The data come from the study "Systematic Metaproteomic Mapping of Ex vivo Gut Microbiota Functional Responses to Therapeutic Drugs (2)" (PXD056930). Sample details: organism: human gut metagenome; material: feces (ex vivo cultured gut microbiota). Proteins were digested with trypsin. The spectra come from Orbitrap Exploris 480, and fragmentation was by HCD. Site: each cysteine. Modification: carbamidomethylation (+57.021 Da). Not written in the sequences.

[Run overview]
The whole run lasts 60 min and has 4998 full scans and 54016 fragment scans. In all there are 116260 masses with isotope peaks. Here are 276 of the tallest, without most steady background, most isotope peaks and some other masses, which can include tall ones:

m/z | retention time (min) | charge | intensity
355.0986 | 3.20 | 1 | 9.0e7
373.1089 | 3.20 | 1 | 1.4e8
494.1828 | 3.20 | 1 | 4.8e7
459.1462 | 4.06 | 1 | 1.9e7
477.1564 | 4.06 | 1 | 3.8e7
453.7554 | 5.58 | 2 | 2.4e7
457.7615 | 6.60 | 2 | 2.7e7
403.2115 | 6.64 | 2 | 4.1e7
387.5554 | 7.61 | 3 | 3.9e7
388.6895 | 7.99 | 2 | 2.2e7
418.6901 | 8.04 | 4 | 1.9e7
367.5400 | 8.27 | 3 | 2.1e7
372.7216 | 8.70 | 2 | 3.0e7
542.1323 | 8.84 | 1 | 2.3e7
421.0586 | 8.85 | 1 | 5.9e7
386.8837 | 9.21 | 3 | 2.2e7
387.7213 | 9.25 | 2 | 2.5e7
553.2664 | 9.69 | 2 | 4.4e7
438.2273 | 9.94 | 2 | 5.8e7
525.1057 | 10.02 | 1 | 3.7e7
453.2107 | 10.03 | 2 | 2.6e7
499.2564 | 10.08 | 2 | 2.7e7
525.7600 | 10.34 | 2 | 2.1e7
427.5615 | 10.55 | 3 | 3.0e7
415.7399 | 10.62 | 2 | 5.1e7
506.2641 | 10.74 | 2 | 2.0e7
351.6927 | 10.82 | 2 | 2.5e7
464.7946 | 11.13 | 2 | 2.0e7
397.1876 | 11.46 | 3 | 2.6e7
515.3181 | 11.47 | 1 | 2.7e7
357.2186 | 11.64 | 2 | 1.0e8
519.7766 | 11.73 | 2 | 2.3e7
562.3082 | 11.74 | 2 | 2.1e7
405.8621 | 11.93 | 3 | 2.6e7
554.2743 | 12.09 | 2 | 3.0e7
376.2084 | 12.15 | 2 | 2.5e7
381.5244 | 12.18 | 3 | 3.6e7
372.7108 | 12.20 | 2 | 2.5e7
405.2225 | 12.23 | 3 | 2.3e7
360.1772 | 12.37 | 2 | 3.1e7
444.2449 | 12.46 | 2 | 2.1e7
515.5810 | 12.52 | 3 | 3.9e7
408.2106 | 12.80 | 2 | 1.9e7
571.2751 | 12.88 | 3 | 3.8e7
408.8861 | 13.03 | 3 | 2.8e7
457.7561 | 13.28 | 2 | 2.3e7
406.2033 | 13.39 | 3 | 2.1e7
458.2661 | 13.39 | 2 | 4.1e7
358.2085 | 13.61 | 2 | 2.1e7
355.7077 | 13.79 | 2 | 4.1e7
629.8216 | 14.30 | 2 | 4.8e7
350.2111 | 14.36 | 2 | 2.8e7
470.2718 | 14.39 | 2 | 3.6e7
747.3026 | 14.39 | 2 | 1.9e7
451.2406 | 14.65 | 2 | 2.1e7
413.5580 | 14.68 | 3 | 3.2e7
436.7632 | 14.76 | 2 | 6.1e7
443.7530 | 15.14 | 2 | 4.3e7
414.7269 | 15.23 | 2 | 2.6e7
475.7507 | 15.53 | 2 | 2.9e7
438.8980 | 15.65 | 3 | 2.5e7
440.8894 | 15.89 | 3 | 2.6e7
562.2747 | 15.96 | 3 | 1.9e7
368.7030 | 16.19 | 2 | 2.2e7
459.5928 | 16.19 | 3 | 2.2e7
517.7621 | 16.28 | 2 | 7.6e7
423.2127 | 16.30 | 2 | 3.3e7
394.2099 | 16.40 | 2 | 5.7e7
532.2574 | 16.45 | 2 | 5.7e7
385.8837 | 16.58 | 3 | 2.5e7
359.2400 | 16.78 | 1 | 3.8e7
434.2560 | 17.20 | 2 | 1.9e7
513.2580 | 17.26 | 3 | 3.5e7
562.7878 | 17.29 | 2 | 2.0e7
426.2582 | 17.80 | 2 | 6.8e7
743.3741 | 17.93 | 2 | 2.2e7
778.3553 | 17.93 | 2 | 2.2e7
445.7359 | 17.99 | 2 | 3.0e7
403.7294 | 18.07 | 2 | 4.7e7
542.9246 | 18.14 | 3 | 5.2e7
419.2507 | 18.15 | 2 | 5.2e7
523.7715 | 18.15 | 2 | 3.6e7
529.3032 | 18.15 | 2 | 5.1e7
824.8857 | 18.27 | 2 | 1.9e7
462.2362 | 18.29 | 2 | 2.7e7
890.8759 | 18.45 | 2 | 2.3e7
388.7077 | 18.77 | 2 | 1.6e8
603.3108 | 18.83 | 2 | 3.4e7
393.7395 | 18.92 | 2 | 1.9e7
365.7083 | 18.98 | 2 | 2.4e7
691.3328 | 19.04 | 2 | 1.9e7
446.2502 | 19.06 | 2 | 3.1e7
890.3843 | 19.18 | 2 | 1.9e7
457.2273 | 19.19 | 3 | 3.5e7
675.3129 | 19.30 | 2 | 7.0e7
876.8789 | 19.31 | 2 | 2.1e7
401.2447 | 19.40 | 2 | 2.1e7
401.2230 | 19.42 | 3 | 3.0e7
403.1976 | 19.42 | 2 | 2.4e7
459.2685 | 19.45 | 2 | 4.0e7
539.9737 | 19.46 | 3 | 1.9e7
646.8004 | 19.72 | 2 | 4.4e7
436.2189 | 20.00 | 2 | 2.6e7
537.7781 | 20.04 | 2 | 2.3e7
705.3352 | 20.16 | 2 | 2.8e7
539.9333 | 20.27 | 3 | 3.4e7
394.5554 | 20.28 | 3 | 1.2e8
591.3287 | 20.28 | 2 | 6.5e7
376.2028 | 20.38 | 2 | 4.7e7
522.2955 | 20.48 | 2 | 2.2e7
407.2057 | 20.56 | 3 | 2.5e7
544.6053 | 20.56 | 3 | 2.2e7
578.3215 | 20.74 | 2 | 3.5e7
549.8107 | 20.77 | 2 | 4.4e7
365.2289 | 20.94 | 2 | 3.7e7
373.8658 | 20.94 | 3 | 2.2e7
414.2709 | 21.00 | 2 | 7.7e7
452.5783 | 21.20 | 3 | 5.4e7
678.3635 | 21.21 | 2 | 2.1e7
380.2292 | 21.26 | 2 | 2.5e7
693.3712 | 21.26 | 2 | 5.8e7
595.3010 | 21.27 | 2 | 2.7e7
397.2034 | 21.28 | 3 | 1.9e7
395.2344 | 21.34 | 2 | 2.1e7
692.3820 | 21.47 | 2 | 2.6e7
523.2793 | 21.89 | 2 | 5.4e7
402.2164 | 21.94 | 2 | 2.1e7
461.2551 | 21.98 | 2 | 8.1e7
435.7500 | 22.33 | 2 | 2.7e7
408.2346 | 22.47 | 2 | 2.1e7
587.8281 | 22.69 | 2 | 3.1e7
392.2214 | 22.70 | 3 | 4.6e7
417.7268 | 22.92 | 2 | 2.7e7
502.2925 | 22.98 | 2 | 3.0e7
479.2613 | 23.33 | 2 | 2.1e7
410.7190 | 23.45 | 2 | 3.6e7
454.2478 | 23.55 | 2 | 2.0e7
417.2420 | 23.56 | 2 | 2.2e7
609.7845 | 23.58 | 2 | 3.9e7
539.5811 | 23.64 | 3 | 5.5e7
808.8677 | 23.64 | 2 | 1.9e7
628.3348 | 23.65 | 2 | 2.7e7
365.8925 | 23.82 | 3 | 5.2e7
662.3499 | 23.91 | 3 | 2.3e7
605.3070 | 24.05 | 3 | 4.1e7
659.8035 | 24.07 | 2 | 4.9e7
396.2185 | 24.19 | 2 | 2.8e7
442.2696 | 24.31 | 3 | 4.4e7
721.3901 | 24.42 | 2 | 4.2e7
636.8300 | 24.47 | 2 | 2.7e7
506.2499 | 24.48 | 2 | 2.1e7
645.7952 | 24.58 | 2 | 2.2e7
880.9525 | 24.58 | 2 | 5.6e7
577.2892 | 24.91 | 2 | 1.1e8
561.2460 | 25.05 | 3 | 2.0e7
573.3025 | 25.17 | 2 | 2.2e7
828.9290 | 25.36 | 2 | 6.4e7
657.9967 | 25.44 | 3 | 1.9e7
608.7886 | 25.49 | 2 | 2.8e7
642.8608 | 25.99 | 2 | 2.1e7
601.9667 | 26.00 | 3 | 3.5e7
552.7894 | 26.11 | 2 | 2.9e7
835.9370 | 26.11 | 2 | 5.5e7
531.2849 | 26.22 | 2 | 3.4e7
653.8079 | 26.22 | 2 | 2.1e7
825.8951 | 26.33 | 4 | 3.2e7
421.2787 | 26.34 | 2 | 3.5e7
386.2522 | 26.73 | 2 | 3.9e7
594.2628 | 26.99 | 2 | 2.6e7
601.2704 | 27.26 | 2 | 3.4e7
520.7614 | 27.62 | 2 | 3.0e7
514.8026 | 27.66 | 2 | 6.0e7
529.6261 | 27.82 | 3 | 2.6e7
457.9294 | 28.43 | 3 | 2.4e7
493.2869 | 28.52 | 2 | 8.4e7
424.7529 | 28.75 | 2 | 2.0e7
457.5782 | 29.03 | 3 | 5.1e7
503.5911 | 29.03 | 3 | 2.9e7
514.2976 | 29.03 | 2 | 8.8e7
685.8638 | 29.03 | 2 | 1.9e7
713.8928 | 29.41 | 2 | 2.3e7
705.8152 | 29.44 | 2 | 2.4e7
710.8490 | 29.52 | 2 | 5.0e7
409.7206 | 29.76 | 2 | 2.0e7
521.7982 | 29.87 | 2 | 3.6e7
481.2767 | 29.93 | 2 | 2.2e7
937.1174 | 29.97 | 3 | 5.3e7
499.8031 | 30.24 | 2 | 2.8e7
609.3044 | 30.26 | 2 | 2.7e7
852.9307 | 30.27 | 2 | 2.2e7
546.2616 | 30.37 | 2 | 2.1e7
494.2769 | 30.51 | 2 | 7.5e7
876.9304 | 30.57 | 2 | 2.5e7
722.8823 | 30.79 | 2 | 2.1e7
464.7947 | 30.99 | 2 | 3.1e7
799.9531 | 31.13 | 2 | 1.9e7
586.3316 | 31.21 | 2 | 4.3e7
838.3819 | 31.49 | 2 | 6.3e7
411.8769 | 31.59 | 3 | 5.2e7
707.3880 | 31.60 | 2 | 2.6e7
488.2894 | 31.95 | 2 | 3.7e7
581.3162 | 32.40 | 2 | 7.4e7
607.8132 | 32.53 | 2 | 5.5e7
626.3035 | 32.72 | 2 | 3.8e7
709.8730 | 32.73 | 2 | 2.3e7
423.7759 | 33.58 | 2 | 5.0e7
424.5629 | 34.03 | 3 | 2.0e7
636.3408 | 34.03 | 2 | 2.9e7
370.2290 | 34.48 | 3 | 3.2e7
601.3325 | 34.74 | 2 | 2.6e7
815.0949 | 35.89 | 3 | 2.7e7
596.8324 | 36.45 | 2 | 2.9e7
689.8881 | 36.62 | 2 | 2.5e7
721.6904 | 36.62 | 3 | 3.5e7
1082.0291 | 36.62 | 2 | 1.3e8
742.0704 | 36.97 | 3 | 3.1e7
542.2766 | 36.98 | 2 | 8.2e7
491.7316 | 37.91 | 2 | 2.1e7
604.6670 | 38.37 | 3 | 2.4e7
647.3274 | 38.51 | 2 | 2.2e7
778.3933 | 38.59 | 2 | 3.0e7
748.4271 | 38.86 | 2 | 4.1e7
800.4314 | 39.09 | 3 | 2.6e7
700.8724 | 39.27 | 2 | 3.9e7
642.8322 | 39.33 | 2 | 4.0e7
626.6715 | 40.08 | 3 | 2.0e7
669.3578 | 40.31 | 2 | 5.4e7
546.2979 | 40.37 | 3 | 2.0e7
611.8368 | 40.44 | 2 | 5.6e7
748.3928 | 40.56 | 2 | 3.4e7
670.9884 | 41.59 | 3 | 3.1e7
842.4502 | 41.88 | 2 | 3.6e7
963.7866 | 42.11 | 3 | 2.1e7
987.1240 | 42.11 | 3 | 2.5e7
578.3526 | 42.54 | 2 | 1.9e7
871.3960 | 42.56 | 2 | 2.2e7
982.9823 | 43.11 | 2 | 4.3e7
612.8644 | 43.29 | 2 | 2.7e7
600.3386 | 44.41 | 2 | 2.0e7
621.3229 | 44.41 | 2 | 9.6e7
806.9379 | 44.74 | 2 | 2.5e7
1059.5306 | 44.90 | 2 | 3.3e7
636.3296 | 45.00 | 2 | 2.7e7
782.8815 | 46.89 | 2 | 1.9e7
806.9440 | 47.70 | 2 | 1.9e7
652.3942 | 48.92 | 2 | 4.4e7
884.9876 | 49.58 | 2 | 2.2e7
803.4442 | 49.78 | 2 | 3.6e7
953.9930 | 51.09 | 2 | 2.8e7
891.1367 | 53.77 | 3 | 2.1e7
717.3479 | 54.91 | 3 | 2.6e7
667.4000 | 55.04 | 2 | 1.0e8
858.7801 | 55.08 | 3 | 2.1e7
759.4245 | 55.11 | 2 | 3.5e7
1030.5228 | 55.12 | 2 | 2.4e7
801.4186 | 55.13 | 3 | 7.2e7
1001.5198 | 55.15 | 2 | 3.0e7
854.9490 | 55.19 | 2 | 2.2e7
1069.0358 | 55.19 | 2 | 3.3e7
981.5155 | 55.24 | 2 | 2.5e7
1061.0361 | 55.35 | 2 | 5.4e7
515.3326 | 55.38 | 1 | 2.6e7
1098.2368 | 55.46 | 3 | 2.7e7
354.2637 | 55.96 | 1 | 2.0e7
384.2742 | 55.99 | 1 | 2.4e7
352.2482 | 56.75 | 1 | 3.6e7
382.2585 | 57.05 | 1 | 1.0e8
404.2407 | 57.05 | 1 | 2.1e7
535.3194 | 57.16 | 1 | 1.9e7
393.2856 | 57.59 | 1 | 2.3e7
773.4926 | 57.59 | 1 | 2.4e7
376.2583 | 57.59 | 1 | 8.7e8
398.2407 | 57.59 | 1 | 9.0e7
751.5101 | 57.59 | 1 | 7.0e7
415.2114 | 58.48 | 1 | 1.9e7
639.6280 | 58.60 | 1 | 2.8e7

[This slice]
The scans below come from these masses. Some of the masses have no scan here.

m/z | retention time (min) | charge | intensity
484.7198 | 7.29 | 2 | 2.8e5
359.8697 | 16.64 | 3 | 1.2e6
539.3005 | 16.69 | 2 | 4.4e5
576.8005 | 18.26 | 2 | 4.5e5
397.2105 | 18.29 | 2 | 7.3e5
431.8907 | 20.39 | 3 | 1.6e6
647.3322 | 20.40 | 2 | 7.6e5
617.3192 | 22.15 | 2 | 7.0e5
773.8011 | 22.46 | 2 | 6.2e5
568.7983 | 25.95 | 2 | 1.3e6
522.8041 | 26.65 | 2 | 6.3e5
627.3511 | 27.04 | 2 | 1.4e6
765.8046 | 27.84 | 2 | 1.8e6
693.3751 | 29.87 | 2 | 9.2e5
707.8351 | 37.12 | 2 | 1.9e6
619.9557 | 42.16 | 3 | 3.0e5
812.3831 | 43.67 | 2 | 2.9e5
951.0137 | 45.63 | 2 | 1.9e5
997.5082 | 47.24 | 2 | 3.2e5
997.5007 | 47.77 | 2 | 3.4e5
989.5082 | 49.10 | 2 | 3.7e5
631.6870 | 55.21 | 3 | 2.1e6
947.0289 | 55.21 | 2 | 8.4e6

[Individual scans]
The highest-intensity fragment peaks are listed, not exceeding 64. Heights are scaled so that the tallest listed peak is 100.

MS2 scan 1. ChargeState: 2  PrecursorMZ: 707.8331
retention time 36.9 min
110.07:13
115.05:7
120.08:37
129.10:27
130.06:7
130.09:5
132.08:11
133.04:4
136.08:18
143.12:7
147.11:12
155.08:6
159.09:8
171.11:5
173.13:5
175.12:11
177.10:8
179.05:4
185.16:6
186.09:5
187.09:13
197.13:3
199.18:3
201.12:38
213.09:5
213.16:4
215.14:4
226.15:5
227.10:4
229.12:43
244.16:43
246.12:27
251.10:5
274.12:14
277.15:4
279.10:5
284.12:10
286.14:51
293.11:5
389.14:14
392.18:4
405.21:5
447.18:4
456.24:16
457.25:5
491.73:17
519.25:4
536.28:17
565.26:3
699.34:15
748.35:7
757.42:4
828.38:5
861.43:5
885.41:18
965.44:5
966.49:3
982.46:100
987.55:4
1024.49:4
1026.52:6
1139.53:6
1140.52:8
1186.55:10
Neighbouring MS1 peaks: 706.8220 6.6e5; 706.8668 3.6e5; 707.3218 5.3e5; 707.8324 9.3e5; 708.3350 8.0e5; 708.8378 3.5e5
Candidate sequences: {"DLGFPGEYPYTR": "99%"}
Peak annotations: 175.12 (y1 +R) | 536.28 (y4 +PYT) | 699.34 (y5 +Y) | 828.38 (y6 +E) | 885.41 (y7 +G) | 982.46 (y8 +P) | 491.73 (y8++) | 1186.55 (y10 +GF) | 229.12 (b2 +DL) | 286.14 (b3 +G) | 519.25 (y4-NH3) | 965.44 (y8-NH3) | 201.12 (a2) | 143.12 (internal LG-CO) | 155.08 (internal PG) | 171.11 (internal LG) | 284.12 (internal PGE) | 293.11 (internal EY) | 447.18 (internal PGEY) | 120.08 (imm F) | 136.08 (imm Y)
Probably co-isolated: SWDYLYEPDPK, 2+, precursor 706.82. Ions: 147.11 (y1) | 244.16 (y2) | 274.12 (b2) | 389.14 (b3) | 456.24 (y4) | 748.35 (y6) | 861.43 (y7) | 1024.49 (y8) | 1139.53 (y9)

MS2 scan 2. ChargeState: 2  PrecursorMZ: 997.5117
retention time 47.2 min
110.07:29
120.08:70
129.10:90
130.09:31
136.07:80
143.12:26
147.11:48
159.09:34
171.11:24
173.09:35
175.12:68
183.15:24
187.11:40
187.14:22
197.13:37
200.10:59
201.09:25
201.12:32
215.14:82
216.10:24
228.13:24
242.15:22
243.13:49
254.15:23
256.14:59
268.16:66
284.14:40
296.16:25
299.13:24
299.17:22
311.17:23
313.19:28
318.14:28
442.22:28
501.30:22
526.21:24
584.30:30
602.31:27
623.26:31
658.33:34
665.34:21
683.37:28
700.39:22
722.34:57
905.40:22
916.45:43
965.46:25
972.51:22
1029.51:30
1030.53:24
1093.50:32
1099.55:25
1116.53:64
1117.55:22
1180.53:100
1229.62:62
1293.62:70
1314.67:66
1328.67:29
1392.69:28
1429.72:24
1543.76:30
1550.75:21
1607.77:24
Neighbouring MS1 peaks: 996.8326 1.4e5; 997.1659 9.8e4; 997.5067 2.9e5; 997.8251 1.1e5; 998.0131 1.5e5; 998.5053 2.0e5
Candidate sequences: {"ATLTGGTVISEEIGM[Oxidation]ELEK": "90%"}
Peak annotations: 147.11 (y1 +K) | 722.34 (y6) | 1093.50 (y9 +EEI) | 1180.53 (y10 +S) | 1293.62 (y11 +I) | 1392.69 (y12 +V) | 1550.75 (y14 +GT) | 1607.77 (y15 +G) | 173.09 (b2 +AT) | 602.31 (b7) | 1030.53 (b11) | 129.10 (y1-H2O) | 130.09 (y1-NH3) | 658.33 (y6-CH4SO) | 1116.53 (y10-CH4SO) | 1229.62 (y11-CH4SO) | 268.16 (b3-H2O) | 584.30 (b7-H2O) | 683.37 (b8-H2O) | 216.10 (internal TGG) | 318.14 (internal IGM[Oxidation])

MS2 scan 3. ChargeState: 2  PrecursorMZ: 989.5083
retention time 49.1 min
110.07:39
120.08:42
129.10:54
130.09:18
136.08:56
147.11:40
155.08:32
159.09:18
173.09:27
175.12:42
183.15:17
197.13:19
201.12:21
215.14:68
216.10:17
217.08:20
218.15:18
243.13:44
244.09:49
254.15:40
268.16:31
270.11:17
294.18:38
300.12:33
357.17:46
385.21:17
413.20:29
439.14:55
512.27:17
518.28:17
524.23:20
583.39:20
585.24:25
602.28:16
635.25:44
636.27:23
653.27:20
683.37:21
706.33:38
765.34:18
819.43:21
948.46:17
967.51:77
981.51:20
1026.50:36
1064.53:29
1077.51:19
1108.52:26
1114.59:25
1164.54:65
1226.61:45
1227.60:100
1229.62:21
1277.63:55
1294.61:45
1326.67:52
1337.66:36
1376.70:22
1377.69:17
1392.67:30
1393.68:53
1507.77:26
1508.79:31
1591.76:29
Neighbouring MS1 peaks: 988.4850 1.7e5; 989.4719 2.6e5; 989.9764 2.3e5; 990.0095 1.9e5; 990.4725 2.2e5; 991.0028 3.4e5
Against scan 2, this peptide measures about 16.01 Da lighter. Recurring here: scan 2's b2 and y1. Moved by the same mass: that scan's y9 to 1077.51, y10 to 1164.54, y11 to 1277.63, y12 to 1376.70, y15 to 1591.76.
Candidate sequences: {"ATLTGGTVISEEIGMELEK": "99%"}
Peak annotations: 147.11 (y1 +K) | 518.28 (y4 +ELE) | 819.43 (y7 +IGM) | 948.46 (y8 +E) | 1077.51 (y9 +E) | 1164.54 (y10 +S) | 1277.63 (y11 +I) | 1376.70 (y12 +V) | 1591.76 (y15 +GGT) | 173.09 (b2 +AT) | 129.10 (y1-H2O) | 130.09 (y1-NH3) | 155.08 (b2-H2O) | 268.16 (b3-H2O) | 683.37 (b8-H2O)

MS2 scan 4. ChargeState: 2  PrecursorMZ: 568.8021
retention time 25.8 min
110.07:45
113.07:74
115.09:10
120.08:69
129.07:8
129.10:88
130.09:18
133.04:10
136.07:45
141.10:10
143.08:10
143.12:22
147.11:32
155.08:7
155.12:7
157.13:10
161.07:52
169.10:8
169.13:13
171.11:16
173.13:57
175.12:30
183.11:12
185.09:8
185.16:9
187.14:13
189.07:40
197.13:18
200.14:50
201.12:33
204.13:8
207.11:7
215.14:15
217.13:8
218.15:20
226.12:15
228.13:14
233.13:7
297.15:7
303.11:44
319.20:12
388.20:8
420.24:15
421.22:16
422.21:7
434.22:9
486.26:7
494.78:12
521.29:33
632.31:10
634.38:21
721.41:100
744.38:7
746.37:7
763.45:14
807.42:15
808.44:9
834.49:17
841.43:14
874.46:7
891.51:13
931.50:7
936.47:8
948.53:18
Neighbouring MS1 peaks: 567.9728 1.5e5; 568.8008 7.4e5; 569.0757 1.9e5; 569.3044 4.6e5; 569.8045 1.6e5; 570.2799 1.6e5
Candidate sequences: {"GMNISITTTAK": "99%"}
Peak annotations: 147.11 (y1 +K) | 218.15 (y2 +A) | 319.20 (y3 +T) | 420.24 (y4 +T) | 521.29 (y5 +T) | 634.38 (y6 +I) | 721.41 (y7 +S) | 834.49 (y8 +I) | 948.53 (y9 +N) | 189.07 (b2 +GM) | 303.11 (b3 +N) | 129.10 (y1-H2O) | 130.09 (y1-NH3) | 200.14 (y2-H2O) | 201.12 (y2-NH3) | 931.50 (y9-NH3) | 161.07 (a2)

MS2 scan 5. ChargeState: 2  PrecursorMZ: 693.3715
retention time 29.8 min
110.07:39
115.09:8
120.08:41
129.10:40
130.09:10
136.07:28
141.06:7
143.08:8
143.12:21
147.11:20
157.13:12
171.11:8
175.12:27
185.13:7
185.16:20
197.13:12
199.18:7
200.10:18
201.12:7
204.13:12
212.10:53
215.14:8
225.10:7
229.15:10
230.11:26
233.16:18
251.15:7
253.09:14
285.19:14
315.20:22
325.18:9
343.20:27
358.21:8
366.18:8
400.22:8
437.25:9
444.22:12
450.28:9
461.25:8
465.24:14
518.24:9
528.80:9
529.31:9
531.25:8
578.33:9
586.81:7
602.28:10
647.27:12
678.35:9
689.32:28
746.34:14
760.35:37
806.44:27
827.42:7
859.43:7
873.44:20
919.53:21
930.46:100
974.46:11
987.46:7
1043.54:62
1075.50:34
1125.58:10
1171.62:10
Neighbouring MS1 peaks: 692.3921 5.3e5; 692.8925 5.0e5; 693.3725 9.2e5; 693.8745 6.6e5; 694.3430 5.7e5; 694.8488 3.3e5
Candidate sequences: {"GTAIIGLASASGPDR": "99%"}
Peak annotations: 175.12 (y1 +R) | 444.22 (y4 +GPD) | 531.25 (y5 +S) | 602.28 (y6 +A) | 689.32 (y7 +S) | 760.35 (y8 +A) | 873.44 (y9 +L) | 930.46 (y10 +G) | 1043.54 (y11 +I) | 230.11 (b3 +GTA) | 343.20 (b4 +I) | 141.06 (b2-H2O) | 212.10 (b3-H2O) | 325.18 (b4-H2O) | 315.20 (a4)
Probably co-isolated: AAGITDIVECGPGK, 2+, precursor 694.34. Ions: 143.08 (b2) | 147.11 (y1) | 200.10 (b3) | 204.13 (y2) | 358.21 (y4) | 518.24 (y5) | 647.27 (y6) | 746.34 (y7) | 859.43 (y8) | 1075.50 (y10)

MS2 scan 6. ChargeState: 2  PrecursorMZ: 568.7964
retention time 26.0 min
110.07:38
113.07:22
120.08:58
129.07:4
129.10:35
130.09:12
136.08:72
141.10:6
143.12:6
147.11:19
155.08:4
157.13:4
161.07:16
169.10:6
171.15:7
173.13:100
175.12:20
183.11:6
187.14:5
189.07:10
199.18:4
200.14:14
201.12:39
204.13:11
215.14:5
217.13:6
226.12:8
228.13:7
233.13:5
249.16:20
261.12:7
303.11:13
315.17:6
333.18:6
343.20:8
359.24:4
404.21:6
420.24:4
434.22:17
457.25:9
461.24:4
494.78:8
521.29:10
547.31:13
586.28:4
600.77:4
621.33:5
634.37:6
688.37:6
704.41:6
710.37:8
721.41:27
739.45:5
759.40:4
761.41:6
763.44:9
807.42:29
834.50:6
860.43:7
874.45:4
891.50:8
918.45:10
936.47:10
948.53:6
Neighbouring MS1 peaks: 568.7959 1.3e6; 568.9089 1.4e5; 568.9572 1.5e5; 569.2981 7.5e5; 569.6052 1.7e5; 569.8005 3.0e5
Same precursor as scan 4 and at about the same time. Recurring here: scan 4's b3, y1, y4, y5, y6, y7, y8 and y9.
Candidate sequences: {"GMNISITTTAK": "90%"}
Peak annotations: 147.11 (y1 +K) | 420.24 (y4 +TTA) | 521.29 (y5 +T) | 634.37 (y6 +I) | 721.41 (y7 +S) | 834.50 (y8 +I) | 948.53 (y9 +N) | 189.07 (b2 +GM) | 303.11 (b3 +N) | 129.10 (y1-H2O) | 130.09 (y1-NH3) | 200.14 (y2-H2O) | 201.12 (y2-NH3) | 161.07 (a2)

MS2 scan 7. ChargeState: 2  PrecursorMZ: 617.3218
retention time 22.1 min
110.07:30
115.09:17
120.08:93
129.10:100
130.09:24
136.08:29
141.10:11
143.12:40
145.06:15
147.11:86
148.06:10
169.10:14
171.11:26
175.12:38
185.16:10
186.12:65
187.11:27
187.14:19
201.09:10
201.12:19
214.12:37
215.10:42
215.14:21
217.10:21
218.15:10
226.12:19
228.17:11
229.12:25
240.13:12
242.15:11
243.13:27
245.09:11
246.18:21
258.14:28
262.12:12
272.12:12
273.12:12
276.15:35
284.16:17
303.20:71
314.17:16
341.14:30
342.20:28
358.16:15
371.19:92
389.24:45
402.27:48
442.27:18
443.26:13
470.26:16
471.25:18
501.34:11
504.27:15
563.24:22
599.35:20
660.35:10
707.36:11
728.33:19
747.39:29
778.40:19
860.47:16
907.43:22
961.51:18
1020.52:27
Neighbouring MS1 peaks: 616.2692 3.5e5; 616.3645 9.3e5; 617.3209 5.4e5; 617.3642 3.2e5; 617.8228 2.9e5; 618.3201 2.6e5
Candidate sequences: {"SGQTLSAEELAK": "99%"}
Peak annotations: 147.11 (y1 +K) | 218.15 (y2 +A) | 660.35 (y6) | 747.39 (y7 +S) | 860.47 (y8 +L) | 961.51 (y9 +T) | 145.06 (b2 +SG) | 273.12 (b3 +Q) | 129.10 (y1-H2O) | 130.09 (y1-NH3) | 201.12 (y2-NH3) | 442.27 (y4-H2O)

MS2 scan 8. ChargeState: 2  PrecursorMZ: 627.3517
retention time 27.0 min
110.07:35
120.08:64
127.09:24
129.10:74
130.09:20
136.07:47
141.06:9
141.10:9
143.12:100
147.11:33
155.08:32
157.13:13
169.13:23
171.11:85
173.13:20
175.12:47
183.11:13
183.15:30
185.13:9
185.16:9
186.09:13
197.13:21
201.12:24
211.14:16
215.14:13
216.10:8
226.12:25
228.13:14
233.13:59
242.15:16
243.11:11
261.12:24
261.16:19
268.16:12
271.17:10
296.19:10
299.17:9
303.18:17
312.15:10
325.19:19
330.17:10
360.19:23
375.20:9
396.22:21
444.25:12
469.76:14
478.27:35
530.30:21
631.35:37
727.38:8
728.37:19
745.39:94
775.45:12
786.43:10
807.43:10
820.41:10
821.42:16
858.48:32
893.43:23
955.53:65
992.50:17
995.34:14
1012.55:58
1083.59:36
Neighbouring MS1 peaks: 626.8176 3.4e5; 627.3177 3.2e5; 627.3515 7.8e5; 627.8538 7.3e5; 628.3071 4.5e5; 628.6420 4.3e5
Candidate sequences: {"GLAGPLNTNIQR": "99%"}
Peak annotations: 175.12 (y1 +R) | 303.18 (y2 +Q) | 530.30 (y4 +NI) | 631.35 (y5 +T) | 745.39 (y6 +N) | 858.48 (y7 +L) | 955.53 (y8 +P) | 478.27 (y8++) | 1012.55 (y9 +G) | 1083.59 (y10 +A) | 171.11 (b2 +GL) | 242.15 (b3 +A) | 299.17 (b4 +G) | 396.22 (b5 +P) | 727.38 (y6-H2O) | 728.37 (y6-NH3) | 469.76 (y8-NH3++) | 821.42 (b9-NH3) | 143.12 (a2) | 271.17 (a4) | 127.09 (internal GP-CO) | 155.08 (internal GP) | 157.13 (internal LA-CO) | 183.15 (internal PL-CO) | 185.13 (internal LA) | 211.14 (internal PL) | 216.10 (internal NT) | 226.12 (internal AGP) | 228.13 (internal LN) | 268.16 (internal GPL) | 325.19 (internal PLN)

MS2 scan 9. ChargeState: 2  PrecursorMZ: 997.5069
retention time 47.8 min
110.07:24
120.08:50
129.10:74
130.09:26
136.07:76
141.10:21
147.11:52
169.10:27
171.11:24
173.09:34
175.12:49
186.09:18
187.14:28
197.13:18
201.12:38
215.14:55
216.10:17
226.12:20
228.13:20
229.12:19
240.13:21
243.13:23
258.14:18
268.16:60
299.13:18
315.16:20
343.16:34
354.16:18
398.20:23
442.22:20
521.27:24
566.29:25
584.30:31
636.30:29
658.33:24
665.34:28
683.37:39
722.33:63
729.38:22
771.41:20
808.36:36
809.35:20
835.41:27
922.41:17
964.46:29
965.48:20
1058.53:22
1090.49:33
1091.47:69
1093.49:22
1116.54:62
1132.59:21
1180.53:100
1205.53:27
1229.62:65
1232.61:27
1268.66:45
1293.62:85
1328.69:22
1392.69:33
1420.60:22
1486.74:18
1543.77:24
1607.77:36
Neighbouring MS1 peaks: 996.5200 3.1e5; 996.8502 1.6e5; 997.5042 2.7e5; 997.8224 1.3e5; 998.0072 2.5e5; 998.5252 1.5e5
The same precursor as scan 2. Recurring here: scan 2's b2, y1, y6, y9, y10, y11, y12 and y15.
Candidate sequences: {"ATLTGGTVISEEIGM[Oxidation]ELEK": "99%"}
Peak annotations: 147.11 (y1 +K) | 722.33 (y6) | 835.41 (y7 +I) | 964.46 (y8 +E) | 1093.49 (y9 +E) | 1180.53 (y10 +S) | 1293.62 (y11 +I) | 1392.69 (y12 +V) | 1607.77 (y15 +GGT) | 173.09 (b2 +AT) | 129.10 (y1-H2O) | 130.09 (y1-NH3) | 258.14 (y2-H2O) | 658.33 (y6-CH4SO) | 1116.54 (y10-CH4SO) | 1229.62 (y11-CH4SO) | 1328.69 (y12-CH4SO) | 1543.77 (y15-CH4SO) | 268.16 (b3-H2O) | 584.30 (b7-H2O) | 683.37 (b8-H2O) | 216.10 (internal TGG) | 315.16 (internal GGTV)

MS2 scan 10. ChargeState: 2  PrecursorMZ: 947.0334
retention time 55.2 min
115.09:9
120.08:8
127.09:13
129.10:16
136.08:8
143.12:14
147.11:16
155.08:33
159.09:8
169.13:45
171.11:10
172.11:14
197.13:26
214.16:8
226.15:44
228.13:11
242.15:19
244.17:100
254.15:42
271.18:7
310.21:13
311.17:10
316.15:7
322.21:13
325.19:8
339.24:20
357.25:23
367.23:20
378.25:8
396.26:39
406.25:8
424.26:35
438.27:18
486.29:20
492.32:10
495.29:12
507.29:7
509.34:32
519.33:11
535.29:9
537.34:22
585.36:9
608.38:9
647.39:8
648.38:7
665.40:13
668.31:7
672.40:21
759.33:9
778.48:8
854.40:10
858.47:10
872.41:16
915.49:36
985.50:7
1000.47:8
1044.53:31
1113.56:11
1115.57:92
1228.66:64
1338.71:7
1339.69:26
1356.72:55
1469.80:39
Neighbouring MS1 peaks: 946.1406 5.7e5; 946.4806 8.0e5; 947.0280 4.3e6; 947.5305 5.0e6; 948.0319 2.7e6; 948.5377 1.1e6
Candidate sequences: {"GLGPVLQIAEGWSVELPK": "90%"}
Peak annotations: 147.11 (y1 +K) | 244.17 (y2 +P) | 357.25 (y3 +L) | 486.29 (y4 +E) | 585.36 (y5 +V) | 672.40 (y6 +S) | 858.47 (y7 +W) | 915.49 (y8 +G) | 1044.53 (y9 +E) | 1115.57 (y10 +A) | 1228.66 (y11 +I) | 1356.72 (y12 +Q) | 1469.80 (y13 +L) | 171.11 (b2 +GL) | 228.13 (b3 +G) | 325.19 (b4 +P) | 424.26 (b5 +V) | 537.34 (b6 +L) | 665.40 (b7 +Q) | 778.48 (b8 +I) | 129.10 (y1-H2O) | 226.15 (y2-H2O) | 339.24 (y3-H2O) | 1338.71 (y12-H2O) | 1339.69 (y12-NH3) | 406.25 (b5-H2O) | 519.33 (b6-H2O) | 647.39 (b7-H2O) | 143.12 (a2) | 396.26 (a5) | 509.34 (a6) | 127.09 (internal GP-CO) | 155.08 (internal GP) | 169.13 (internal PV-CO) | 197.13 (internal PV) | 214.16 (internal LQ-CO) | 242.15 (internal LQ) | 254.15 (internal GPV) | 310.21 (internal PVL) | 316.15 (internal SVE) | 367.23 (internal LGPV) | 438.27 (internal PVLQ) | 159.09 (imm W)

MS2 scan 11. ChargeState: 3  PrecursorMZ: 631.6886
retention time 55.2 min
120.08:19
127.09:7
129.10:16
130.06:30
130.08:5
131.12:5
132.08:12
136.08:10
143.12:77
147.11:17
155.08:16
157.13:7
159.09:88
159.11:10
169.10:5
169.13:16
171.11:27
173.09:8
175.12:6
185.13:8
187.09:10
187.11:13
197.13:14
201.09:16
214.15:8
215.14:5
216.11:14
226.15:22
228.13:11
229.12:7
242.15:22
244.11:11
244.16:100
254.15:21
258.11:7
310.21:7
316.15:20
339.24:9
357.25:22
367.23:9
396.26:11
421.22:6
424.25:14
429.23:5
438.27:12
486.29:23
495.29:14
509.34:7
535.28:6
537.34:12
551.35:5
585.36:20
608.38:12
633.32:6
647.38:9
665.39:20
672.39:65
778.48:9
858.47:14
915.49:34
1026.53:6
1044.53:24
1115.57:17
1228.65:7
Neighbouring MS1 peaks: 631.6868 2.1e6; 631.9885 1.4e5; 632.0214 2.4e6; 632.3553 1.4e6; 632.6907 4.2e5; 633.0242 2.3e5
The same neutral mass as scan 10, at another charge and at about the same time. Shared peaks include that scan's y4, y5, y6, y7, y8, y9, y10 and y11.
Candidate sequences: {"GLGPVLQIAEGWSVELPK": "99%"}
Peak annotations: 147.11 (y1 +K) | 244.16 (y2 +P) | 357.25 (y3 +L) | 486.29 (y4 +E) | 585.36 (y5 +V) | 672.39 (y6 +S) | 858.47 (y7 +W) | 915.49 (y8 +G) | 1044.53 (y9 +E) | 1115.57 (y10 +A) | 1228.65 (y11 +I) | 171.11 (b2 +GL) | 228.13 (b3 +G) | 424.25 (b5 +PV) | 537.34 (b6 +L) | 665.39 (b7 +Q) | 778.48 (b8 +I) | 129.10 (y1-H2O) | 130.08 (y1-NH3) | 226.15 (y2-H2O) | 339.24 (y3-H2O) | 421.22 (y7-NH3++) | 1026.53 (y9-H2O) | 647.38 (b7-H2O) | 143.12 (a2) | 396.26 (a5) | 509.34 (a6) | 127.09 (internal GP-CO) | 155.08 (internal GP) | 157.13 (internal IA-CO) | 159.11 (internal SV-CO) | 169.10 (internal SV-H2O) | 169.13 (internal PV-CO) | 173.09 (internal AE-CO) | 185.13 (internal IA) | 187.11 (internal SV) | 197.13 (internal PV) | 201.09 (internal AE) | 214.15 (internal LQ-CO) | 229.12 (internal VE) | 242.15 (internal LQ) | 254.15 (internal GPV) | 258.11 (internal AEG) | 310.21 (internal PVL) | 316.15 (internal SVE) | 367.23 (internal LGPV) | 429.23 (internal SVEL) | 438.27 (internal PVLQ) | 551.35 (internal PVLQI) | 159.09 (imm W)

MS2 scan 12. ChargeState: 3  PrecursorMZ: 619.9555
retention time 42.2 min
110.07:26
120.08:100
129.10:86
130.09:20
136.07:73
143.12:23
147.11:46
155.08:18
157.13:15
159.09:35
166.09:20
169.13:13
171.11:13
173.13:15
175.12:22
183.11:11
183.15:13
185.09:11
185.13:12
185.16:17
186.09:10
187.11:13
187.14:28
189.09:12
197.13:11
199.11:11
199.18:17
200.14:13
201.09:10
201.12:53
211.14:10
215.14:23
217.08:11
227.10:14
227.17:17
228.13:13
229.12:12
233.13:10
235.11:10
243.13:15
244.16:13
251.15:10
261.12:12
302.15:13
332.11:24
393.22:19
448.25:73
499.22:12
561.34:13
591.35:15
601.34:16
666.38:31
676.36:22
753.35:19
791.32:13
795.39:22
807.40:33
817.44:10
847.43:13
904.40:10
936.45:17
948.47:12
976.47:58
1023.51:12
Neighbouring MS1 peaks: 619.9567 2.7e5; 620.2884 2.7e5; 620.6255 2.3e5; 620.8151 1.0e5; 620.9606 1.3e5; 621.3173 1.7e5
Candidate sequences: {"ESDKGYELEMDLPGFK": "99%"}
Peak annotations: 147.11 (y1 +K) | 448.25 (y4 +PGF) | 561.34 (y5 +L) | 676.36 (y6 +D) | 807.40 (y7 +M) | 936.45 (y8 +E) | 217.08 (b2 +ES) | 332.11 (b3 +D) | 129.10 (y1-H2O) | 130.09 (y1-NH3) | 499.22 (b5-H2O) | 791.32 (b7-H2O) | 904.40 (b8-H2O) | 189.09 (a2) | 302.15 (internal PGF) | 120.08 (imm F) | 136.07 (imm Y)

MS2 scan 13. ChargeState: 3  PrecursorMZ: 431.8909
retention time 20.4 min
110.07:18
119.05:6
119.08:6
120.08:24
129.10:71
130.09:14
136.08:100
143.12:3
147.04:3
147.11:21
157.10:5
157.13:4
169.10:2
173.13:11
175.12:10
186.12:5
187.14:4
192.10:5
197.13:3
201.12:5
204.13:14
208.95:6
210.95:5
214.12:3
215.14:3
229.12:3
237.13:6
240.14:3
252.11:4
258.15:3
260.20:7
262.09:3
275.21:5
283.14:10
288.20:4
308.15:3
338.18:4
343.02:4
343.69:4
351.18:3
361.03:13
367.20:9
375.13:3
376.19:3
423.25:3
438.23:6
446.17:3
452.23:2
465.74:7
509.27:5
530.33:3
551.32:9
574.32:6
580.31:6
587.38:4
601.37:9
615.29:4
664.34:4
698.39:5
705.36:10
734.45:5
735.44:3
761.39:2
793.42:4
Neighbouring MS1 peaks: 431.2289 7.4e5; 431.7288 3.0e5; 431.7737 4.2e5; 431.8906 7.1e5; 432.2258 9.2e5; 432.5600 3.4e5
Candidate sequences: {"YTVHNVAAAYGK": "99%"}
Peak annotations: 147.11 (y1 +K) | 204.13 (y2 +G) | 367.20 (y3 +Y) | 438.23 (y4 +A) | 509.27 (y5 +A) | 580.31 (y6 +A) | 793.42 (y8 +NV) | 465.74 (y9++ +H) | 615.29 (b5) | 308.15 (b5++) | 129.10 (y1-H2O) | 130.09 (y1-NH3) | 186.12 (y2-H2O) | 214.12 (internal AAA) | 338.18 (internal TVH) | 351.18 (internal VHN) | 452.23 (internal TVHN) | 110.07 (imm H) | 136.08 (imm Y)

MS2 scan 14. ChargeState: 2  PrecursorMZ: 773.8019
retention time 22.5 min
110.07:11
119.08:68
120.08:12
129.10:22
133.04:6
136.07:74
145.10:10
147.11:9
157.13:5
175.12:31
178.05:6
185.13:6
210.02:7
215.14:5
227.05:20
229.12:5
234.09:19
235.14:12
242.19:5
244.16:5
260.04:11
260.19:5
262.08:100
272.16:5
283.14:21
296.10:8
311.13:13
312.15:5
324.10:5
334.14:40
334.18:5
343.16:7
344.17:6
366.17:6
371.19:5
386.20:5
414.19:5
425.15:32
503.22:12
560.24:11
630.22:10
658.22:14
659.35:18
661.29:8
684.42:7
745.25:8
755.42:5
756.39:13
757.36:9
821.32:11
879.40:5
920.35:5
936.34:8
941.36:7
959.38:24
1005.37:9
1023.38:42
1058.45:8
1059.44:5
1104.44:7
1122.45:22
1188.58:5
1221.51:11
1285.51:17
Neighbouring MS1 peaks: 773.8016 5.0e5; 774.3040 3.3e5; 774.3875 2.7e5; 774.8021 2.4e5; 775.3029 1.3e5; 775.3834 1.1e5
Candidate sequences: {"TCYVSDCTGHSM[Oxidation]L": "99%"}
Peak annotations: 366.17 (y3 +SM[Oxidation]L) | 503.22 (y4 +H) | 560.24 (y5 +G) | 661.29 (y6 +T) | 821.32 (y7 +C) | 936.34 (y8 +D) | 1023.38 (y9 +S) | 1122.45 (y10 +V) | 1285.51 (y11 +Y) | 262.08 (b2 +TC) | 425.15 (b3 +Y) | 215.14 (y2-CH4SO) | 959.38 (y9-CH4SO) | 1005.37 (y9-H2O) | 1058.45 (y10-CH4SO) | 1104.44 (y10-H2O) | 1221.51 (y11-CH4SO) | 234.09 (a2) | 296.10 (internal CY-CO) | 324.10 (internal CY) | 110.07 (imm H) | 133.04 (imm C(cam)) | 136.07 (imm Y)

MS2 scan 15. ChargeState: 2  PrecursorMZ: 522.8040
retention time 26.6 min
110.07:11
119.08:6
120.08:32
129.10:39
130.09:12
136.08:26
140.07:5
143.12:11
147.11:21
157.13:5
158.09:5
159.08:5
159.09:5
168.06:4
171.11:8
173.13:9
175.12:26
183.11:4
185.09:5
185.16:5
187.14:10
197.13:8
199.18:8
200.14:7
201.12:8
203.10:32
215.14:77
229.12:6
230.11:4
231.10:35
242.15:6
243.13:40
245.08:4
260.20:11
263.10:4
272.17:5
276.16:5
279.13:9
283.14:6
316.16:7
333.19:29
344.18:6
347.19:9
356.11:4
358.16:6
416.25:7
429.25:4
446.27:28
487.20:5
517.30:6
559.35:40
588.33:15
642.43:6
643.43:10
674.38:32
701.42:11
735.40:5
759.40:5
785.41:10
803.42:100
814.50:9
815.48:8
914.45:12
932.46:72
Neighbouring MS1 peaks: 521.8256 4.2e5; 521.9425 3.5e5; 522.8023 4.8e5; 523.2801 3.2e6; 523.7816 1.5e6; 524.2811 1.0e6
Candidate sequences: {"TELIAAVAEK": "99%"}
Peak annotations: 147.11 (y1 +K) | 347.19 (y3 +AE) | 517.30 (y5 +AV) | 588.33 (y6 +A) | 701.42 (y7 +I) | 814.50 (y8 +L) | 231.10 (b2 +TE) | 344.18 (b3 +L) | 129.10 (y1-H2O) | 130.09 (y1-NH3) | 203.10 (a2)

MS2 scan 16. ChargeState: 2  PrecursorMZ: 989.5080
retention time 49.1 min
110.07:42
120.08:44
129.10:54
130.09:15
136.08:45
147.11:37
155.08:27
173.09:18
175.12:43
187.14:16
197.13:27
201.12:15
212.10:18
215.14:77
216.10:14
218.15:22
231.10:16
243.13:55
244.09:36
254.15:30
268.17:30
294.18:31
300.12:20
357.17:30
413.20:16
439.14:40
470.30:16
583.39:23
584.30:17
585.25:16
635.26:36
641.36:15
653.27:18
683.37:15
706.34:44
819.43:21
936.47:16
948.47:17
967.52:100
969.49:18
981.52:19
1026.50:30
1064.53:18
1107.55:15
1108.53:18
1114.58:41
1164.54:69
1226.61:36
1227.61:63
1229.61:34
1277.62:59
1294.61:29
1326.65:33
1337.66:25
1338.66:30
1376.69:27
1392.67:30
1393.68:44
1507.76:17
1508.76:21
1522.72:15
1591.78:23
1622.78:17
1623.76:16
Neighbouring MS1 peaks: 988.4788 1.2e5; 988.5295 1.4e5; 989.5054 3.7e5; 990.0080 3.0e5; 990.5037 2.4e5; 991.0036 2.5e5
Same precursor as scan 3 and at about the same time. Shared peaks include scan 3's b2, y1, y7, y8, y10, y11, y12 and y15.
Candidate sequences: {"ATLTGGTVISEEIGMELEK": "99%"}
Peak annotations: 147.11 (y1 +K) | 706.34 (y6) | 819.43 (y7 +I) | 948.47 (y8 +E) | 1164.54 (y10 +SE) | 1277.62 (y11 +I) | 1376.69 (y12 +V) | 1591.78 (y15 +GGT) | 173.09 (b2 +AT) | 129.10 (y1-H2O) | 130.09 (y1-NH3) | 155.08 (b2-H2O) | 268.17 (b3-H2O) | 584.30 (b7-H2O) | 683.37 (b8-H2O) | 216.10 (internal TGG)

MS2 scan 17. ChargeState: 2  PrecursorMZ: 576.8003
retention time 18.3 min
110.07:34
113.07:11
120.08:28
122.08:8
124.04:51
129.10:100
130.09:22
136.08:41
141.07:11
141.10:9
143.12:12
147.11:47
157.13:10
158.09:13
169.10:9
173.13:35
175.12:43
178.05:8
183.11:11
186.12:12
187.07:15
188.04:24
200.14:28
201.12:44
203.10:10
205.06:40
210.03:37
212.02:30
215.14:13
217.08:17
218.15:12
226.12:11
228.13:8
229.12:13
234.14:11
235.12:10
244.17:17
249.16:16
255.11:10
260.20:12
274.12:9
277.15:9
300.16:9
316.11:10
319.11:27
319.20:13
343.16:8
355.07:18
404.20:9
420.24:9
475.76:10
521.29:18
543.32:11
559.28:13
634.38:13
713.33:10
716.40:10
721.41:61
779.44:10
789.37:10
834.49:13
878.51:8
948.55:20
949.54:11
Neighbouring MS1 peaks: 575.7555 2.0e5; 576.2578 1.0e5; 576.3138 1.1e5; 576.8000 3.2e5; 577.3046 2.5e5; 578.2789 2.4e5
Against scan 4, the neutral mass is about 16.00 Da heavier. Shared peaks include that scan's y2, y3, y4, y5, y6, y7, y8 and y9. Shifted by that mass: scan 4's b2 to 205.06, b3 to 319.11.
Candidate sequences: {"GM[Oxidation]NISITTTAK": "99%"}
Peak annotations: 147.11 (y1 +K) | 218.15 (y2 +A) | 319.20 (y3 +T) | 420.24 (y4 +T) | 521.29 (y5 +T) | 634.38 (y6 +I) | 721.41 (y7 +S) | 834.49 (y8 +I) | 948.55 (y9 +N) | 205.06 (b2 +GM[Oxidation]) | 319.11 (b3 +N) | 129.10 (y1-H2O) | 130.09 (y1-NH3) | 200.14 (y2-H2O) | 201.12 (y2-NH3) | 141.07 (b2-CH4SO) | 255.11 (b3-CH4SO)

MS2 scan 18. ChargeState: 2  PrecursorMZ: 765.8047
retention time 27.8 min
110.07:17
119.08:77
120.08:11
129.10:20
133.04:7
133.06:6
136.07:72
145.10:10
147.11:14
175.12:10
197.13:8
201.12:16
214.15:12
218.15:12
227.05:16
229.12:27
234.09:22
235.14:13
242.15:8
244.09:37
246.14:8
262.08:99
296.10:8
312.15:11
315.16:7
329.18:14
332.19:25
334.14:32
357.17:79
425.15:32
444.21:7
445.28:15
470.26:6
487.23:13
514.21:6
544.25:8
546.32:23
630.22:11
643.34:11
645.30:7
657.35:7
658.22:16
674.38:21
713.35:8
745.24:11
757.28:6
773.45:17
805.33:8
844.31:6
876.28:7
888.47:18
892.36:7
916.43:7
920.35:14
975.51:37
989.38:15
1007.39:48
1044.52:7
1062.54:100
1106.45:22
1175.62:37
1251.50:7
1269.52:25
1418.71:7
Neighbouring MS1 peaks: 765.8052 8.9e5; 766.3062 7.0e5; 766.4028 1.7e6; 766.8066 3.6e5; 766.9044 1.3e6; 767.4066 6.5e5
Compared with scan 14, the neutral mass is about 15.99 Da lighter. Shared peaks include that scan's b2 and b3. Moved by the same mass: that scan's y4 to 487.23, y5 to 544.25, y6 to 645.30, y7 to 805.33, y8 to 920.35.
Candidate sequences: {"TCYVSDCTGHSML": "99%"}
Peak annotations: 487.23 (y4) | 544.25 (y5 +G) | 645.30 (y6 +T) | 805.33 (y7 +C) | 920.35 (y8 +D) | 1007.39 (y9 +S) | 1106.45 (y10 +V) | 1269.52 (y11 +Y) | 262.08 (b2 +TC) | 425.15 (b3 +Y) | 989.38 (y9-H2O) | 1251.50 (y11-H2O) | 234.09 (a2) | 110.07 (imm H) | 133.04 (imm C(cam)) | 136.07 (imm Y)

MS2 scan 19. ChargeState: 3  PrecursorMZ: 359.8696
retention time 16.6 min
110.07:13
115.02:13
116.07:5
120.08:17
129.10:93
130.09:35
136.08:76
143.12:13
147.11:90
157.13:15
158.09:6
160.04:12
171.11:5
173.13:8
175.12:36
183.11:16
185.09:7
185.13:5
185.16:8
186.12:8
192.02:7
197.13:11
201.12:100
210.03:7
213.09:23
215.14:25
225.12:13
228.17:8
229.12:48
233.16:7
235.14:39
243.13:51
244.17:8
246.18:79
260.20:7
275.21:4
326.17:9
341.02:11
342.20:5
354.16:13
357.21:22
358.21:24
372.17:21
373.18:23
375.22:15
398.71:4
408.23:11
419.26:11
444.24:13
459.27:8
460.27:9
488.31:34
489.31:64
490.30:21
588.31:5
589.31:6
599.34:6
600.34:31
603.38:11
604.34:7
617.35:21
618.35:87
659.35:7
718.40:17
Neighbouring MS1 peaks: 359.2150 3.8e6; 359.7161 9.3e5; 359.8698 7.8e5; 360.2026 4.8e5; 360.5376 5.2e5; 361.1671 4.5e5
Candidate sequences: {"YVPDLASGKK": "99%"}
Peak annotations: 147.11 (y1 +K) | 275.21 (y2 +K) | 419.26 (y4 +SG) | 490.30 (y5 +A) | 603.38 (y6 +L) | 718.40 (y7 +D) | 408.23 (y8++ +P) | 588.31 (b5) | 659.35 (b6 +A) | 129.10 (y1-H2O) | 130.09 (y1-NH3) | 235.14 (a2) | 326.17 (internal PDL) | 136.08 (imm Y)

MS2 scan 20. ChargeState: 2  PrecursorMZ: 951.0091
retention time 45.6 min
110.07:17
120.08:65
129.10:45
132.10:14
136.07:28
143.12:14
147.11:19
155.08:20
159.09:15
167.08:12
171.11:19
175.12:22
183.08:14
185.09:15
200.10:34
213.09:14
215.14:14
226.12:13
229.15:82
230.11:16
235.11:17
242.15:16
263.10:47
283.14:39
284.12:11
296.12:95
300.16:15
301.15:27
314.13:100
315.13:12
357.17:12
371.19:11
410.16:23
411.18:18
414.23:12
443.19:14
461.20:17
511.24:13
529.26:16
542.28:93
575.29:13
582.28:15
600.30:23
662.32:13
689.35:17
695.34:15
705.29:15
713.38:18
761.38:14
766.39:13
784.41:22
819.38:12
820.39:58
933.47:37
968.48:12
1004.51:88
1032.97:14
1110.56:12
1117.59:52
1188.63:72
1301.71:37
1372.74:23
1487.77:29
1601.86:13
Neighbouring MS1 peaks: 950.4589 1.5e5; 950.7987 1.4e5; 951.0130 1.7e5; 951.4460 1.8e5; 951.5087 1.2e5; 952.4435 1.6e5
Candidate sequences: {"ATQLDALAIAIGTSHGAYK": "99%"}
Peak annotations: 147.11 (y1 +K) | 575.29 (y5) | 662.32 (y6 +S) | 820.39 (y8 +GT) | 933.47 (y9 +I) | 1004.51 (y10 +A) | 1117.59 (y11 +I) | 1188.63 (y12 +A) | 1301.71 (y13 +L) | 1372.74 (y14 +A) | 1487.77 (y15 +D) | 301.15 (b3 +ATQ) | 414.23 (b4 +L) | 529.26 (b5 +D) | 600.30 (b6 +A) | 713.38 (b7 +L) | 784.41 (b8 +A) | 129.10 (y1-H2O) | 155.08 (b2-H2O) | 283.14 (b3-H2O) | 284.12 (b3-NH3) | 582.28 (b6-H2O) | 143.12 (internal IG-CO) | 171.11 (internal IG) | 230.11 (internal TQ) | 235.11 (internal AY) | 242.15 (internal QL) | 300.16 (internal LDA) | 357.17 (internal QLD) | 371.19 (internal DALA) | 110.07 (imm H) | 136.07 (imm Y)

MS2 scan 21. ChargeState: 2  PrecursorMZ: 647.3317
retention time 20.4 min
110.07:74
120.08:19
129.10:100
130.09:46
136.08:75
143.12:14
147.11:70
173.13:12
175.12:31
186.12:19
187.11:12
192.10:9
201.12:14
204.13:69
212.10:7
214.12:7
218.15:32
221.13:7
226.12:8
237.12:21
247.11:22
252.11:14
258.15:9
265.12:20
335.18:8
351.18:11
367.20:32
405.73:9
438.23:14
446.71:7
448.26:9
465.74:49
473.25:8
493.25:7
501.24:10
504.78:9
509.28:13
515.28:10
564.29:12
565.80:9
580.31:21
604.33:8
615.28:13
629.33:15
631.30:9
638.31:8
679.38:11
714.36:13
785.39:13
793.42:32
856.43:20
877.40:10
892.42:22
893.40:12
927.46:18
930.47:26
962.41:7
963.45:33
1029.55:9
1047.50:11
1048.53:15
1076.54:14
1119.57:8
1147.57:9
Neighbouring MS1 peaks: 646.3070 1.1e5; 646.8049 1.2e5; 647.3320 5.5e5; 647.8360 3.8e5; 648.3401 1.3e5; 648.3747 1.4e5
Same neutral mass as scan 13, in a different charge state and at about the same time. The peaks in common include scan 13's y1, y2, y3, y4, y5, y6, y8 and y9++.
Candidate sequences: {"YTVHNVAAAYGK": "99%"}
Peak annotations: 147.11 (y1 +K) | 204.13 (y2 +G) | 367.20 (y3 +Y) | 438.23 (y4 +A) | 509.28 (y5 +A) | 580.31 (y6 +A) | 679.38 (y7 +V) | 793.42 (y8 +N) | 930.47 (y9 +H) | 465.74 (y9++) | 1029.55 (y10 +V) | 515.28 (y10++) | 565.80 (y11++ +T) | 265.12 (b2 +YT) | 501.24 (b4 +VH) | 615.28 (b5 +N) | 714.36 (b6 +V) | 785.39 (b7 +A) | 856.43 (b8 +A) | 927.46 (b9 +A) | 129.10 (y1-H2O) | 130.09 (y1-NH3) | 186.12 (y2-H2O) | 187.11 (y2-NH3) | 247.11 (b2-H2O) | 237.12 (a2) | 473.25 (a4) | 173.13 (internal TV-CO) | 201.12 (internal TV) | 214.12 (internal NV) | 252.11 (internal HN) | 351.18 (internal VHN) | 110.07 (imm H) | 136.08 (imm Y)

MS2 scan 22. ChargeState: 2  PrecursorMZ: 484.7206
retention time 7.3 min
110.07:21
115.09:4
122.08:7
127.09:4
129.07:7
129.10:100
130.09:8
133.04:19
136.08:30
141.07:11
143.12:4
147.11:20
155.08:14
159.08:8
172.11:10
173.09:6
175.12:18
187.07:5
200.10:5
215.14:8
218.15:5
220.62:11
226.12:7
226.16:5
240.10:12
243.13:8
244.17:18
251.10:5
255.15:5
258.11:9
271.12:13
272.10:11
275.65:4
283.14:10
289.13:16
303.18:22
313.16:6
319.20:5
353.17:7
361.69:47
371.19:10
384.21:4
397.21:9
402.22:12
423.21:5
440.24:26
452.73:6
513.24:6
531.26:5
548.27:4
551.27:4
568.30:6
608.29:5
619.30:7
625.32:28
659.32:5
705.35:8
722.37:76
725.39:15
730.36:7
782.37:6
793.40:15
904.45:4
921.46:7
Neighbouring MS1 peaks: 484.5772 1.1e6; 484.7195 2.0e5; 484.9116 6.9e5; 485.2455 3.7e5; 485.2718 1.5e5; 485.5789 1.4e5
Candidate sequences: {"ADYNDATAK": "85%", "anything else": "15%"}
Peak annotations: 147.11 (y1 +K) | 218.15 (y2 +A) | 319.20 (y3 +T) | 619.30 (y6 +NDA) | 782.37 (y7 +Y) | 187.07 (b2 +AD) | 129.10 (y1-H2O) | 130.09 (y1-NH3) | 159.08 (a2) | 136.08 (imm Y)

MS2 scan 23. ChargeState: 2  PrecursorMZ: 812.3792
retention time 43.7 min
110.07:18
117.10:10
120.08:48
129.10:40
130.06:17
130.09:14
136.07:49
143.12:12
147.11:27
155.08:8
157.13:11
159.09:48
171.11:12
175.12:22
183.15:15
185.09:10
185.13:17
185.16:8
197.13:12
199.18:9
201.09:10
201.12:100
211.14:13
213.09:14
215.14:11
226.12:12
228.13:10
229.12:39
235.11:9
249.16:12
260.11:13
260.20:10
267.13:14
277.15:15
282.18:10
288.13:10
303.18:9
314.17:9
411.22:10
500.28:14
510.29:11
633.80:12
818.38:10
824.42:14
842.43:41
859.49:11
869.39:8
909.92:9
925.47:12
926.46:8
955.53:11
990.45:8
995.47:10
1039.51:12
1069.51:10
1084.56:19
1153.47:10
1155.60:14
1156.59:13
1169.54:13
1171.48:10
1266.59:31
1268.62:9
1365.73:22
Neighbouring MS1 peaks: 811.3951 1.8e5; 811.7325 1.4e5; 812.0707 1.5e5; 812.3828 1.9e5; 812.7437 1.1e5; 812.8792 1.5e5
Candidate sequences: {"DIEPDETWQSYLK": "99%"}
Peak annotations: 147.11 (y1 +K) | 260.20 (y2 +L) | 510.29 (y4 +SY) | 824.42 (y6 +WQ) | 925.47 (y7 +T) | 1169.54 (y9 +DE) | 1266.59 (y10 +P) | 633.80 (y10++) | 229.12 (b2 +DI) | 129.10 (y1-H2O) | 130.09 (y1-NH3) | 201.12 (a2) | 136.07 (imm Y) | 159.09 (imm W)

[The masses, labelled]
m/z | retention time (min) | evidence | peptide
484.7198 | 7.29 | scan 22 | ADYNDATAK
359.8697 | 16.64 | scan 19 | YVPDLASGKK
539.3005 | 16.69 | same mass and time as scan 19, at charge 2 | YVPDLASGKK
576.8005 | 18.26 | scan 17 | GM[Oxidation]NISITTTAK
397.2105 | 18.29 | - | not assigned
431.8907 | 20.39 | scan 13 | YTVHNVAAAYGK
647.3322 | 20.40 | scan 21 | YTVHNVAAAYGK
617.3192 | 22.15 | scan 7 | SGQTLSAEELAK
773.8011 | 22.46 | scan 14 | TCYVSDCTGHSM[Oxidation]L
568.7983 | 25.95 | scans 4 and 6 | GMNISITTTAK
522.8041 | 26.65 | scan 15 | TELIAAVAEK
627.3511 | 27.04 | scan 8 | GLAGPLNTNIQR
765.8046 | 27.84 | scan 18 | TCYVSDCTGHSML
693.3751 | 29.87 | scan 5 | GTAIIGLASASGPDR
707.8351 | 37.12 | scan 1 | DLGFPGEYPYTR
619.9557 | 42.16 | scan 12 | ESDKGYELEMDLPGFK
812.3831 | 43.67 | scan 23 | DIEPDETWQSYLK
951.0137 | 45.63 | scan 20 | ATQLDALAIAIGTSHGAYK
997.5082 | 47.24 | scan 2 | ATLTGGTVISEEIGM[Oxidation]ELEK
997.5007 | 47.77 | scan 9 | ATLTGGTVISEEIGM[Oxidation]ELEK
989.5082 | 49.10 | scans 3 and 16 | ATLTGGTVISEEIGMELEK
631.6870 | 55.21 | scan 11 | GLGPVLQIAEGWSVELPK
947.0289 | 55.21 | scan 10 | GLGPVLQIAEGWSVELPK